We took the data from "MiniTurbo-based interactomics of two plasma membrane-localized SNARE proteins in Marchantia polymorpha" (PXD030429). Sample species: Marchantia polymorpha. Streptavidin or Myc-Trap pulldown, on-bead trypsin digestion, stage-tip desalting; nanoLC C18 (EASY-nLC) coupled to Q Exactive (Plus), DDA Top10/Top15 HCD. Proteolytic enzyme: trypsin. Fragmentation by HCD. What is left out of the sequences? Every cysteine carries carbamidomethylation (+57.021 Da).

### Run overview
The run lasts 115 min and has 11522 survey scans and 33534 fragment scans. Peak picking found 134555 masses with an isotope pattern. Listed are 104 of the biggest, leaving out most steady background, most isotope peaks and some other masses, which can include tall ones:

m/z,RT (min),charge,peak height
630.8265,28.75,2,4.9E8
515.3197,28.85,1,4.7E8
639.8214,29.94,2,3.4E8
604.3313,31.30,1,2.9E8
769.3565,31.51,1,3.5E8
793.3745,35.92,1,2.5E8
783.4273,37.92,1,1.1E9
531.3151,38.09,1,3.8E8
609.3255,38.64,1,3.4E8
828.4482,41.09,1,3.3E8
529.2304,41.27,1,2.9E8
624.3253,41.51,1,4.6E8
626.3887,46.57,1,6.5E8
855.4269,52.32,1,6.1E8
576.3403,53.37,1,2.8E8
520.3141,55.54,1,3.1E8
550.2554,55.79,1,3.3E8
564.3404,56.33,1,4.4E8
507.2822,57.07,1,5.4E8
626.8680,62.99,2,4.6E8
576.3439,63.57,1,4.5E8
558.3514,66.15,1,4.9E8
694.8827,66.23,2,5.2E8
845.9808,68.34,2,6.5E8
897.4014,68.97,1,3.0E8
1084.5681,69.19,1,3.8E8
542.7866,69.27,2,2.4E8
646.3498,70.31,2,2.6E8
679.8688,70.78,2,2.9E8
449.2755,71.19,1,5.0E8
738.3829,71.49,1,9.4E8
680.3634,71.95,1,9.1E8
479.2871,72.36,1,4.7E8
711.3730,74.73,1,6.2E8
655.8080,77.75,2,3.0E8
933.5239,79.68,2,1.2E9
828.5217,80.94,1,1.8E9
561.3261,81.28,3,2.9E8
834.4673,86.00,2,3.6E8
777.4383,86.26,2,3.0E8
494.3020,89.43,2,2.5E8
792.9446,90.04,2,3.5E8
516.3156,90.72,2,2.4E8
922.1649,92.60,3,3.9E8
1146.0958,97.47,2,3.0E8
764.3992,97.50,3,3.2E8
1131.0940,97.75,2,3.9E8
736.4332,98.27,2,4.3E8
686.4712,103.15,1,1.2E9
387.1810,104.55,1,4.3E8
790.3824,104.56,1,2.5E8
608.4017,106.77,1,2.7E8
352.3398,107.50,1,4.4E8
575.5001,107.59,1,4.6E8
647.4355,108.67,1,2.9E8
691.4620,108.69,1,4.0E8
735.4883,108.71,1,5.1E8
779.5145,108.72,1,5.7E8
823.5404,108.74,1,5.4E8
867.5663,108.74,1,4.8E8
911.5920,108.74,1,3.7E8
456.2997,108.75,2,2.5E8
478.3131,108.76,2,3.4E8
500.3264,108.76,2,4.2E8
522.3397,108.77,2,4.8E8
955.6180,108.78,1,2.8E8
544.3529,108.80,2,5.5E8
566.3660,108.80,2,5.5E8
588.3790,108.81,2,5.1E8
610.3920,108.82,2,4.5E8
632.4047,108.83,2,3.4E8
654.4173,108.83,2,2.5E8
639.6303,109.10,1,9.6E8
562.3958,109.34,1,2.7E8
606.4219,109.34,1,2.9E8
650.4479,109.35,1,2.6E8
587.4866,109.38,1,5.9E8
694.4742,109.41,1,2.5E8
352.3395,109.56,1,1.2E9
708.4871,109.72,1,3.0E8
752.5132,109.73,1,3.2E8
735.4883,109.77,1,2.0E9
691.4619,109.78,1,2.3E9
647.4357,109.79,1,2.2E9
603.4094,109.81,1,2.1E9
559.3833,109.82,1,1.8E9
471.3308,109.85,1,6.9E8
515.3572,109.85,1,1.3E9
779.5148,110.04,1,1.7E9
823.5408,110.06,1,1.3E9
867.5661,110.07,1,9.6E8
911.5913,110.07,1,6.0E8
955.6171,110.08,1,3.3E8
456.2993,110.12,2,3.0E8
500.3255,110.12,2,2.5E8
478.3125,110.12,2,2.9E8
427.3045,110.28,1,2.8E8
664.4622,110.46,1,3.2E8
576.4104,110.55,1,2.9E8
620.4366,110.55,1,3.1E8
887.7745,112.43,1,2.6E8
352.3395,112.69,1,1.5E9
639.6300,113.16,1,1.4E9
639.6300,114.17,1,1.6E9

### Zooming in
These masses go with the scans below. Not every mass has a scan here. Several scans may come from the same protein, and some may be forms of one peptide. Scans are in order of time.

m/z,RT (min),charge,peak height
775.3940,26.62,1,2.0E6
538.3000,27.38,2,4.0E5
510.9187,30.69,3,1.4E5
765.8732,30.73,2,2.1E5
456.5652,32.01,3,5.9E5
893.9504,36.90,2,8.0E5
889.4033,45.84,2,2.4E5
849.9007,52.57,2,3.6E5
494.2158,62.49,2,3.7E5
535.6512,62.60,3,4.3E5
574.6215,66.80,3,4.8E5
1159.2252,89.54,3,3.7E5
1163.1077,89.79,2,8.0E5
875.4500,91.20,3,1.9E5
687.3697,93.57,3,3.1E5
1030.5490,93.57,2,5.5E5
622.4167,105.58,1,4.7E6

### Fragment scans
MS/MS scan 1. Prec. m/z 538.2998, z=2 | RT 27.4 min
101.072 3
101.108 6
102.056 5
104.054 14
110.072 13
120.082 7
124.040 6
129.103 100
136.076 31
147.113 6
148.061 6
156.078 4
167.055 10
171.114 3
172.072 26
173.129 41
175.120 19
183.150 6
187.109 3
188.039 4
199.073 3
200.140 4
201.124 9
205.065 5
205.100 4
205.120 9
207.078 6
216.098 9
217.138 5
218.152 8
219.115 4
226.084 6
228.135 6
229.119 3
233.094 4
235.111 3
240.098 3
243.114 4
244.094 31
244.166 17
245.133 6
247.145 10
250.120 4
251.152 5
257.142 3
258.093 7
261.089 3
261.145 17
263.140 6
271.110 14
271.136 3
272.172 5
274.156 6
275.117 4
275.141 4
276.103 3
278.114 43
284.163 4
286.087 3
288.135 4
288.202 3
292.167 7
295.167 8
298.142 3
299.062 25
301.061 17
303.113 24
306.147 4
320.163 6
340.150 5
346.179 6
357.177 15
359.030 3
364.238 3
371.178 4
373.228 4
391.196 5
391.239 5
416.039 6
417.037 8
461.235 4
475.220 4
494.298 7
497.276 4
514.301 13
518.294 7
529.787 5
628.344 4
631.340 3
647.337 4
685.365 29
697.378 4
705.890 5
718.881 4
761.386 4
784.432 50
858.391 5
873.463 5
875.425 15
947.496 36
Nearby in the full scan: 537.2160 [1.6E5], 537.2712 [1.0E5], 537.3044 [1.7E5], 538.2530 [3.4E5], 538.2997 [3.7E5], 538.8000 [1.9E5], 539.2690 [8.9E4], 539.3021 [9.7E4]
Fragment matches: y1 175.120 | y4 514.301 | y5 628.344 | y6 685.365 | y7 784.432 | y8 947.496 | b2 292.167 | b3 391.239 | y4-NH3 497.276 | b2-H2O 274.156 | b2-NH3 275.141 | b3-H2O 373.228 | a1 101.108 | precursor-NH3^2 529.787 | int(YVG) 320.163 | immonium E 102.056 | immonium Y 136.076
Likeliest peptide: KYVGNPIER [near certain, 99%]
Protein: Phytase-like domain-containing protein (AXG93_3472s1090, A0A176WNN9)

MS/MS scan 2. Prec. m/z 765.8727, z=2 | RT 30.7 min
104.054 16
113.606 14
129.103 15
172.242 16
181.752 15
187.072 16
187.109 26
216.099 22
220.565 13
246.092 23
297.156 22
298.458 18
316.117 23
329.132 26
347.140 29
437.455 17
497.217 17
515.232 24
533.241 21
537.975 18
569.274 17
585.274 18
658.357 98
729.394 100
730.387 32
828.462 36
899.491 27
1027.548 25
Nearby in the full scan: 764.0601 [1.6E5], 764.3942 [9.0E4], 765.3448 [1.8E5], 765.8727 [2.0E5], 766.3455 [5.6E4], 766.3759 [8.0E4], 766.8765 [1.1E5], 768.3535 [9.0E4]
Fragment matches: y6 658.357 | y7 729.394 | y8 828.462 | y9 899.491 | y10 1027.548 | int(GEE) 316.117
Likeliest peptide: STGEEQAVAPSTPTR [very likely, 90%]
Protein: RIN4 pathogenic type III effector avirulence factor Avr cleavage site domain-containing protein (AXG93_4689s1490, A0A176WMZ1)

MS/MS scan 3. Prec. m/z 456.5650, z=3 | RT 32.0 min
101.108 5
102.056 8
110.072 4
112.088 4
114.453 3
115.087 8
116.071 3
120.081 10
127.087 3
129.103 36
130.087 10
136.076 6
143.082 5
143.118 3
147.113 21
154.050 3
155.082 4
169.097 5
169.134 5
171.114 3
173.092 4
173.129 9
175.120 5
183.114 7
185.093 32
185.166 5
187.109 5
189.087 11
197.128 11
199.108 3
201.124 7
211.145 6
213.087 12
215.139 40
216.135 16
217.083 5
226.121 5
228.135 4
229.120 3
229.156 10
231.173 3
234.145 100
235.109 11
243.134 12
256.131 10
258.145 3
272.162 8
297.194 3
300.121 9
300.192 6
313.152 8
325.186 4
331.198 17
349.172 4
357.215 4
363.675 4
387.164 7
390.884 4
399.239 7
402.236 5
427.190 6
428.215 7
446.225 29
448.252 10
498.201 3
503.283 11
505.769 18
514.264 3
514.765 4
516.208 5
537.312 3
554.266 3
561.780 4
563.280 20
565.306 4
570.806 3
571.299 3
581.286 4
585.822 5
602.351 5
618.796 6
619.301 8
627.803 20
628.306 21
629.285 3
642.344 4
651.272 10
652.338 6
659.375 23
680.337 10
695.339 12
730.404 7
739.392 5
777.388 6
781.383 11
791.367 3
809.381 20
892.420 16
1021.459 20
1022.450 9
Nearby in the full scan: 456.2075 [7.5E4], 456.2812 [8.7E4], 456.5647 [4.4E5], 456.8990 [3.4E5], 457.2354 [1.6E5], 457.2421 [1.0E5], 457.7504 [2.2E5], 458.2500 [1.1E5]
Fragment matches: y1 147.113 | y2 234.145 | y3 349.172 | y4 446.225 | y6 642.344 | y8^2 448.252 | y9^2 505.769 | y10^2 563.280 | y11^2 627.803 | b2 243.134 | b5 629.285 | b6^2 363.675 | y1-H2O 129.103 | y1-NH3 130.087 | y2-H2O 216.135 | y4-H2O 428.215 | y11-H2O^2 618.796 | a2 215.139 | int(PDS) 300.121 | int(DDR) 387.164 | int(EDDR) 516.208 | immonium K 101.108 | immonium E 102.056 | immonium R-NH3 112.088 | y11-H2O^2 iso1 619.301 | y11^2 iso1 628.306
Likeliest peptide: IEDDRPPVPDSK [near certain, 99%]
Protein: Phytase-like domain-containing protein (AXG93_3472s1090, A0A176WNN9)

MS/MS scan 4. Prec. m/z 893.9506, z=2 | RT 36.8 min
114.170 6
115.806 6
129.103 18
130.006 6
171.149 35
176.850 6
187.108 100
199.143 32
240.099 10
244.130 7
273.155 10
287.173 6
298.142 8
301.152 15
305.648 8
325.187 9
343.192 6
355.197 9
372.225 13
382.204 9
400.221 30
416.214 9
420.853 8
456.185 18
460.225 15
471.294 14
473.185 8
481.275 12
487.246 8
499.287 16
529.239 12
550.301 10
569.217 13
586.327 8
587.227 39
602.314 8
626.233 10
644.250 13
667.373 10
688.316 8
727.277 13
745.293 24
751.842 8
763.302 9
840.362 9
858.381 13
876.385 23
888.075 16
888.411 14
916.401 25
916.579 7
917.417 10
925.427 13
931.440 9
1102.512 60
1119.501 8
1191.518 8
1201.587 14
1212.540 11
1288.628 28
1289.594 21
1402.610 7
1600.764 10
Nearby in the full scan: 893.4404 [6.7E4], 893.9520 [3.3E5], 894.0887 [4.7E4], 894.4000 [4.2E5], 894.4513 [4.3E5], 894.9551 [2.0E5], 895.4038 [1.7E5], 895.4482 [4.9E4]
Fragment matches: y2 187.108 | y6 602.314 | y11 931.440 | y13 1102.512 | y14 1201.587 | y15 1288.628 | b2 199.143 | b4 343.192 | b5 400.221 | b6 499.287 | b7 586.327 | b19 1600.764 | y3-H2O 298.142 | b4-H2O 325.187 | b5-H2O 382.204 | b6-H2O 481.275 | b8-H2O 667.373 | a2 171.149 | a5 372.225 | a6 471.294 | int(VGS) 244.130 | int(GTK) 287.173 | int(VGSG) 301.152 | int(KEP) 355.197 | int(GTKE) 416.214
Likeliest peptide: VVGSGVSVGNGGGSAGTKEPA [very likely, 90%]
Protein: mitogen-activated protein kinase (AXG93_2852s1230, A0A176WKL4)

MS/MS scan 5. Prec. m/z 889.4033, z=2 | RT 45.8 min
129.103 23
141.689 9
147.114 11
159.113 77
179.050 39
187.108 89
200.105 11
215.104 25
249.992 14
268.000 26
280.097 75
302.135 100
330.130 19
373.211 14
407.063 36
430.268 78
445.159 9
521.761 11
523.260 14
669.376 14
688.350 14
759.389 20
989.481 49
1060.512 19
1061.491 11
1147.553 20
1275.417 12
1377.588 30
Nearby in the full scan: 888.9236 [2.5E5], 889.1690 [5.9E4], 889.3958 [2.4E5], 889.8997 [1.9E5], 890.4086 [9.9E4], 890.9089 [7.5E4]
Fragment matches: y1 147.114 | y4 430.268 | y6 688.350 | y7 759.389 | y9 989.481 | y10 1060.512 | y11 1147.553 | y13 1377.588 | b2 187.108 | b3 302.135 | y1-H2O 129.103 | y10-H2O^2 521.761 | a2 159.113 | int(VD) 215.104 | int(DVD) 330.130 | int(DVDD) 445.159
Likeliest peptide: SVDVDDSATEAEEPSVK [near certain, 99%]
Protein: Rubredoxin-like domain-containing protein (AXG93_1054s1450, A0A176WMS1)

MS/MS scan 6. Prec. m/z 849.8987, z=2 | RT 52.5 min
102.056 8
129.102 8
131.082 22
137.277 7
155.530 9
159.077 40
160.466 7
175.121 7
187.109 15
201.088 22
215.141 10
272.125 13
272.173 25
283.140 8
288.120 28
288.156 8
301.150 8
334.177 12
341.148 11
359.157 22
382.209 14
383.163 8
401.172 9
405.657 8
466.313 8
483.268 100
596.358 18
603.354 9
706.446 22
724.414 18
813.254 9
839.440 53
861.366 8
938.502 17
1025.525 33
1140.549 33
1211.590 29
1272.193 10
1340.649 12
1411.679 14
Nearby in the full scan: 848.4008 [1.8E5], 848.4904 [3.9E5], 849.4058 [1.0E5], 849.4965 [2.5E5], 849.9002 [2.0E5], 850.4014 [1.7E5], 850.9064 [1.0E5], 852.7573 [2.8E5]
Fragment matches: y1 175.121 | y2 272.173 | y4 483.268 | y5 596.358 | y6 724.414 | y7 839.440 | y8 938.502 | y9 1025.525 | y10 1140.549 | y11 1211.590 | y12 1340.649 | y13 1411.679 | b2 159.077 | b3 288.120 | b4 359.157 | b4-H2O 341.148 | a2 131.082 | int(SV) 187.109 | int(AE) 201.088 | int(AEA) 272.125 | immonium E 102.056
Likeliest peptide: SAEAEADSVDQLPNPR [near certain, 99%]
Protein: Rubredoxin-like domain-containing protein (AXG93_1054s1450, A0A176WMS1)

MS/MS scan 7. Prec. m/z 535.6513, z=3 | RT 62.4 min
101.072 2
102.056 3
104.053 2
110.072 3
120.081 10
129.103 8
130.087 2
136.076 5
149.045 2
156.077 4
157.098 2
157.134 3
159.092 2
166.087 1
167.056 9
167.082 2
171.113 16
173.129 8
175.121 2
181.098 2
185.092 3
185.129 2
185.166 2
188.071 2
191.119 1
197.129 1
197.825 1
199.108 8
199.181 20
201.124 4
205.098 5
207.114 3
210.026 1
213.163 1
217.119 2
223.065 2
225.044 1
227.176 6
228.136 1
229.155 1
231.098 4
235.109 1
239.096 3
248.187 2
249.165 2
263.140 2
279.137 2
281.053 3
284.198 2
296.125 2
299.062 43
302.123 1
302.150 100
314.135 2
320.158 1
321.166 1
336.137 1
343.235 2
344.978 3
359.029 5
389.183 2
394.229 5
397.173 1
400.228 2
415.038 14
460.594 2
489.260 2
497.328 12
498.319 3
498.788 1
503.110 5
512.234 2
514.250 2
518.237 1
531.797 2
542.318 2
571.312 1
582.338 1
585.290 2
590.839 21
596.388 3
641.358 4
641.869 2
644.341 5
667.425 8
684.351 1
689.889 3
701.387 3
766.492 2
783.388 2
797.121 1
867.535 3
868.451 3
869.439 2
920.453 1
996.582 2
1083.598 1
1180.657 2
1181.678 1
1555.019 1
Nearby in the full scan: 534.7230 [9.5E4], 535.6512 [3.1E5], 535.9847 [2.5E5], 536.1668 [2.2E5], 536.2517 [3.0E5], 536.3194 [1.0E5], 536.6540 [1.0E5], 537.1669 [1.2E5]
Fragment matches: y1 175.121 | y4 497.328 | y4^2 249.165 | y5 596.388 | y6 667.425 | y7 766.492 | y8 867.535 | y9 996.582 | y9^2 498.788 | y10 1083.598 | y10^2 542.318 | y11 1180.657 | y11^2 590.839 | y12^2 641.358 | y13^2 689.889 | b2 227.176 | a2 199.181 | immonium E 102.056
Likeliest peptide: LIPTPSETVAVPKPR [near certain, 99%]
Protein: Rad21/Rec8-like protein N-terminal domain-containing protein (Mp_5g04800, A0AAF6BF03)

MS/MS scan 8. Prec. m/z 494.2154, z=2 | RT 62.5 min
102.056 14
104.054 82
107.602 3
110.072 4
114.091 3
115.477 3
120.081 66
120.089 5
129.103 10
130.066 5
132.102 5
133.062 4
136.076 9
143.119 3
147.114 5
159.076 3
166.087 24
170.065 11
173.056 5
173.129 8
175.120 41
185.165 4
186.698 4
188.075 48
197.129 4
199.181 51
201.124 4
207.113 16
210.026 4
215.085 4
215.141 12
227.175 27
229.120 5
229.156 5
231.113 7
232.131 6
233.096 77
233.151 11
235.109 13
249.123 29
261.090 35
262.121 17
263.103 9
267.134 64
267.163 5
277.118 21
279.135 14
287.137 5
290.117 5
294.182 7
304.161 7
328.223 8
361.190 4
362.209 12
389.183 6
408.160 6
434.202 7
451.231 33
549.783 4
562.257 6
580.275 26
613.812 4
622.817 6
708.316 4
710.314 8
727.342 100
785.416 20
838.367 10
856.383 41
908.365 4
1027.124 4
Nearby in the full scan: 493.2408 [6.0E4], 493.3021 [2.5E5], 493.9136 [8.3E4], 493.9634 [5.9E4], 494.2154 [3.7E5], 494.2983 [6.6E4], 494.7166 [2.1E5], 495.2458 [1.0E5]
Fragment matches: y1 175.120 | y2 304.161 | y3 451.231 | y4 580.275 | y5 727.342 | y6 856.383 | b2 261.090 | b3 408.160 | y2-NH3 287.137 | y3-NH3 434.202 | y4-H2O 562.257 | y5-NH3 710.314 | y6-H2O 838.367 | a2 233.096 | int(EF-CO) 249.123 | int(EF) 277.118 | immonium E 102.056 | immonium M 104.054 | immonium F 120.081
Likeliest peptide: MEFEFER [near certain, 99%]
Protein: mitogen-activated protein kinase (AXG93_2852s1230, A0A176WKL4)

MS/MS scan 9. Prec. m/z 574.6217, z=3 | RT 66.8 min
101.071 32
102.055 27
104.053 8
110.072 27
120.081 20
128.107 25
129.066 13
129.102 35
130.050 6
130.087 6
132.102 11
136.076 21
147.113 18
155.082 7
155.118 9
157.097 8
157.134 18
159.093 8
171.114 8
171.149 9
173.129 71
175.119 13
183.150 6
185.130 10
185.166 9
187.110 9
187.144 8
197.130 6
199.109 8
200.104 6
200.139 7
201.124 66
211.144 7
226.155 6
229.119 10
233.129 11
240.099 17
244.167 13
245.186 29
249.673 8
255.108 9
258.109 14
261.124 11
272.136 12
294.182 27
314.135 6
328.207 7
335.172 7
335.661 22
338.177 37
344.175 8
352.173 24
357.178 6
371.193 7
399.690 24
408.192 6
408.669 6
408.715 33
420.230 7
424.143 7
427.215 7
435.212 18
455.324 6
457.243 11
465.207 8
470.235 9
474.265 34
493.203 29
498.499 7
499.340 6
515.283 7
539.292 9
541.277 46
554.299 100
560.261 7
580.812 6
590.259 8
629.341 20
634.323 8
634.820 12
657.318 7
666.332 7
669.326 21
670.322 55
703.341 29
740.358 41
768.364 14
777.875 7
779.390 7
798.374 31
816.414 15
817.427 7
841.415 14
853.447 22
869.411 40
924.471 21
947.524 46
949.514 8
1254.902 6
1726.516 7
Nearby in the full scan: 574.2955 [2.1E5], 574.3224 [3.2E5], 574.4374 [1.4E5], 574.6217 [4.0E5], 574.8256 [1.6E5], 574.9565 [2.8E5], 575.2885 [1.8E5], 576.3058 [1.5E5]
Fragment matches: y1 147.113 | y2 294.182 | y3 457.243 | y4 554.299 | y5 669.326 | y5^2 335.172 | y6 740.358 | y7 853.447 | y8 924.471 | b2 272.136 | b4 470.235 | b5 541.277 | b6 670.322 | b6^2 335.661 | b7 798.374 | b7^2 399.690 | b8 869.411 | b8^2 435.212 | y1-H2O 129.102 | y1-NH3 130.087 | b2-NH3 255.108 | a8 841.415 | int(ALAD) 371.193 | int(PYF) 408.192 | immonium Q 101.071 | immonium E 102.055 | immonium F 120.081 | immonium Y 136.076
Likeliest peptide: DRPTAEQALADPYFK [near certain, 99%]
Protein: mitogen-activated protein kinase (AXG93_2852s1230, A0A176WKL4)

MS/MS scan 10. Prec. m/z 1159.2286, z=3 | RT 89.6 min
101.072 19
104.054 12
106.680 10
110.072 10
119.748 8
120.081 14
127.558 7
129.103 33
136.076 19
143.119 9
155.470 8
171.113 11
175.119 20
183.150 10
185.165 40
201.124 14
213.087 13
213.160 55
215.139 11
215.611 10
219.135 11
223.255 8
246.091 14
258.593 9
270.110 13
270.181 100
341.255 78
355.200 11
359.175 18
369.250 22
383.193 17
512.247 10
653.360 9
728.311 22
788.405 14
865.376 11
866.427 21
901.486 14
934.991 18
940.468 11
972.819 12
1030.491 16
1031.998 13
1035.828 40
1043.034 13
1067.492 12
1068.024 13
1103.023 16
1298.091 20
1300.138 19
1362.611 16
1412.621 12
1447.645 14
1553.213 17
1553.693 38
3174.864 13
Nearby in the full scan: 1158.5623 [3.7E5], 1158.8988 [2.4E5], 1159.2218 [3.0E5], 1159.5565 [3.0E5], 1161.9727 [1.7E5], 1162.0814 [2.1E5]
Fragment matches: y1 175.119 | y8 788.405 | y9 901.486 | y26^2 1362.611 | y30^2 1553.693 | b2 213.160 | b3 270.181 | b4 369.250 | y17-H2O^2 934.991 | a2 185.165 | a4 341.255 | int(PDG) 270.110 | int(LMN) 359.175 | int(PDGL) 383.193 | immonium Q 101.072 | immonium M 104.054 | immonium H 110.072 | immonium F 120.081 | immonium Y 136.076
Likeliest peptide: LVGVPDGLGAYDN[+0.9840]GDGSFTLLMNHEIQSGNGAVR selected as M+1 [toss-up, 50%] or LVGVPDGLGAYDNGDGSFTLLMN[+0.9840]HEIQSGNGAVR selected as M+1 [long shot, 10%]
Protein: Phytase-like domain-containing protein (AXG93_3472s1090, A0A176WNN9), if the peptide is right

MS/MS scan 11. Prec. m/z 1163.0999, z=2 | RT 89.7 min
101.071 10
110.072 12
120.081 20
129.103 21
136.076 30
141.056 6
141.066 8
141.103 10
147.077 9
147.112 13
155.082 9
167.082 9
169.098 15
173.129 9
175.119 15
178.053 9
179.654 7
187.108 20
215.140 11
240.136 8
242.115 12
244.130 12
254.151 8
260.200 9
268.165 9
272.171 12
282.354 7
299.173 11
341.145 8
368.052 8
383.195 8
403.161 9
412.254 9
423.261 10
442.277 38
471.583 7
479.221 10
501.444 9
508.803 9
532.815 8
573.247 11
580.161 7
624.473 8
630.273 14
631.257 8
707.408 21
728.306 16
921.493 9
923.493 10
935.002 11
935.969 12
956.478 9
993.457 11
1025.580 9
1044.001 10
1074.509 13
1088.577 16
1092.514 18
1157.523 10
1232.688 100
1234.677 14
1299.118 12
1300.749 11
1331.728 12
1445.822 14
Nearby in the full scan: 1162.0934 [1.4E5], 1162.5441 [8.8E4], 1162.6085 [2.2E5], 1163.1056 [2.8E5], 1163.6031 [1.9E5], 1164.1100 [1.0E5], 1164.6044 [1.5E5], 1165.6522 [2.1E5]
Fragment matches: y1 147.112 | y2 260.200 | y3 423.261 | y6 707.408 | y8 921.493 | y11 1232.688 | b2 155.082 | b3 242.115 | b7 630.273 | b10 993.457 | b11 1092.514 | y1-H2O 129.103 | b11-H2O 1074.509 | immonium Y 136.076
Likeliest peptide: GPSSSVDSYLVPITVDNGIYLK selected as M+1 [very likely, 90%]
Protein: Phytase-like domain-containing protein (AXG93_3472s1090, A0A176WNN9)

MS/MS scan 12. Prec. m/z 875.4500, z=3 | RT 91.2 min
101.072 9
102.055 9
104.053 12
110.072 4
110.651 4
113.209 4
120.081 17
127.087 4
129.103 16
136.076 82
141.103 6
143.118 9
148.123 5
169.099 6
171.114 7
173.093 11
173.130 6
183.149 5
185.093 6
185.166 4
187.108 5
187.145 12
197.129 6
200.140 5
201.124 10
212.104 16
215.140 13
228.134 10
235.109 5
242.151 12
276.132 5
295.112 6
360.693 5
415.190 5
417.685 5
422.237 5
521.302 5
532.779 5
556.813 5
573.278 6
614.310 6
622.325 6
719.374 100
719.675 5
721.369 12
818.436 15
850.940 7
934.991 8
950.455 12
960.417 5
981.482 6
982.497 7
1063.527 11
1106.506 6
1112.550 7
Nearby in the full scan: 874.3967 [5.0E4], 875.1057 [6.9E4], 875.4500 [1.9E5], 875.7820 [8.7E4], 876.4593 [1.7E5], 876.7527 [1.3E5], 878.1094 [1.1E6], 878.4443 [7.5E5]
Fragment matches: y5 622.325 | y6 719.374 | y7 818.436 | y9 1112.550 | b2 215.140 | y1-H2O 129.103 | y3-NH3^2 173.093 | y12-H2O^2 721.369 | b2-H2O 197.129 | a2 187.145 | int(PN) 212.104 | int(YA) 235.109 | int(QL) 242.151 | int(MY) 295.112 | immonium Q 101.072 | immonium E 102.055 | immonium M 104.053 | immonium Y 136.076
Likeliest peptide: TLPNPLVEDGQLYAMYVPPYSQK selected as M+1 [toss-up, 50%] or TLPN[+0.9840]PLVEDGQLYAMYVPPYSQK [long shot, 5%]
Protein: Phytase-like domain-containing protein (AXG93_3472s1090, A0A176WNN9), if the peptide is right

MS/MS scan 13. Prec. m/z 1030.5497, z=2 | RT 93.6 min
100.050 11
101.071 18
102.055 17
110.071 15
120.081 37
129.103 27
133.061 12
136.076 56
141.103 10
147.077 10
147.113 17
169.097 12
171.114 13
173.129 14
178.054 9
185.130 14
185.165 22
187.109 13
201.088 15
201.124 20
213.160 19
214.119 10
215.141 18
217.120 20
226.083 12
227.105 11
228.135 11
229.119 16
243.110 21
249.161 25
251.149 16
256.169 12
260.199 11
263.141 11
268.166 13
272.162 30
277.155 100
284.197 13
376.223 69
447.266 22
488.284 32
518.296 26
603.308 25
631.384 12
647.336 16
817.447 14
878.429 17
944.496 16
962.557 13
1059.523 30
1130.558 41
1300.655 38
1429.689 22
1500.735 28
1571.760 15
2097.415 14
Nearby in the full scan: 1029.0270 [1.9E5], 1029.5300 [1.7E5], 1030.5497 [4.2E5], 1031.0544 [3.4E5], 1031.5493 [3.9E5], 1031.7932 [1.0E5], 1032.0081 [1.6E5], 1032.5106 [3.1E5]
Fragment matches: y1 147.113 | y2 260.199 | y5 488.284 | y6 603.308 | y9 944.496 | y10 1059.523 | y11 1130.558 | y13 1300.655 | y14 1429.689 | y15 1500.735 | y16 1571.760 | b2 277.155 | b3 376.223 | b6 631.384 | b8 817.447 | y1-H2O 129.103 | a2 249.161 | int(GI) 171.114 | int(IA) 185.130 | int(VI-CO) 185.165 | int(AE) 201.088 | int(VI) 213.160 | int(NL) 228.135 | int(VIA) 284.197 | immonium E 102.055 | immonium Y 136.076
Likeliest peptide: LYVIAAEGIADEIVDGGNLK [near certain, 99%]
Protein: Phytase-like domain-containing protein (AXG93_3472s1090, A0A176WNN9)

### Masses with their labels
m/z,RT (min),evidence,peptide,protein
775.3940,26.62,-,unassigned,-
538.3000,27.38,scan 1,KYVGNPIER,Phytase-like domain-containing protein (A0A176WNN9)
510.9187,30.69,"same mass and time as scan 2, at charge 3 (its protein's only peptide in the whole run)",STGEEQAVAPSTPTR,RIN4 pathogenic type III effector avirulence factor Avr cleavage site domain-containing protein (A0A176WMZ1) (rests on one peptide)
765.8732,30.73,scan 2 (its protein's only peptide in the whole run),STGEEQAVAPSTPTR,RIN4 pathogenic type III effector avirulence factor Avr cleavage site domain-containing protein (A0A176WMZ1) (rests on one peptide)
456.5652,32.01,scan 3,IEDDRPPVPDSK,Phytase-like domain-containing protein (A0A176WNN9)
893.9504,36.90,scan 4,VVGSGVSVGNGGGSAGTKEPA,mitogen-activated protein kinase (A0A176WKL4)
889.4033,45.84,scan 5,SVDVDDSATEAEEPSVK,Rubredoxin-like domain-containing protein (A0A176WMS1)
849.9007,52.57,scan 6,SAEAEADSVDQLPNPR,Rubredoxin-like domain-containing protein (A0A176WMS1)
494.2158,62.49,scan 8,MEFEFER,mitogen-activated protein kinase (A0A176WKL4)
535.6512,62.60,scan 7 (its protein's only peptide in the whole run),LIPTPSETVAVPKPR,Rad21/Rec8-like protein N-terminal domain-containing protein (A0AAF6BF03) (rests on one peptide)
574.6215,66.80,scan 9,DRPTAEQALADPYFK,mitogen-activated protein kinase (A0A176WKL4)
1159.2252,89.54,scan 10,LVGVPDGLGAYDN[+0.9840]GDGSFTLLMNHEIQSGNGAVR selected as M+1 (only a guess),"Phytase-like domain-containing protein (A0A176WNN9), if the peptide is right"
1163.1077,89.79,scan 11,GPSSSVDSYLVPITVDNGIYLK selected as M+1,Phytase-like domain-containing protein (A0A176WNN9)
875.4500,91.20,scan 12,TLPNPLVEDGQLYAMYVPPYSQK selected as M+1 (uncertain),"Phytase-like domain-containing protein (A0A176WNN9), if the peptide is right"
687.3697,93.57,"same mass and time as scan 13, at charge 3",LYVIAAEGIADEIVDGGNLK,Phytase-like domain-containing protein (A0A176WNN9)
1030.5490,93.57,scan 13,LYVIAAEGIADEIVDGGNLK,Phytase-like domain-containing protein (A0A176WNN9)
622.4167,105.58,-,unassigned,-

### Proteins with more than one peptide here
- Scans 1, 3, 11 and 13: 4 peptides of Phytase-like domain-containing protein (AXG93_3472s1090, A0A176WNN9). These scans cover residues 52-63, 69-90, 288-296 and 304-323 of its 545 residues. Scans 10 and 12 may belong here too.
- Scans 4, 8 and 9: 3 peptides of mitogen-activated protein kinase (AXG93_2852s1230, A0A176WKL4). These scans cover residues 544-558, 575-581 and 721-741 of its 812 residues.
- Scans 5 and 6: 2 peptides of Rubredoxin-like domain-containing protein (AXG93_1054s1450, A0A176WMS1). These scans cover residues 66-98 of its 208 residues.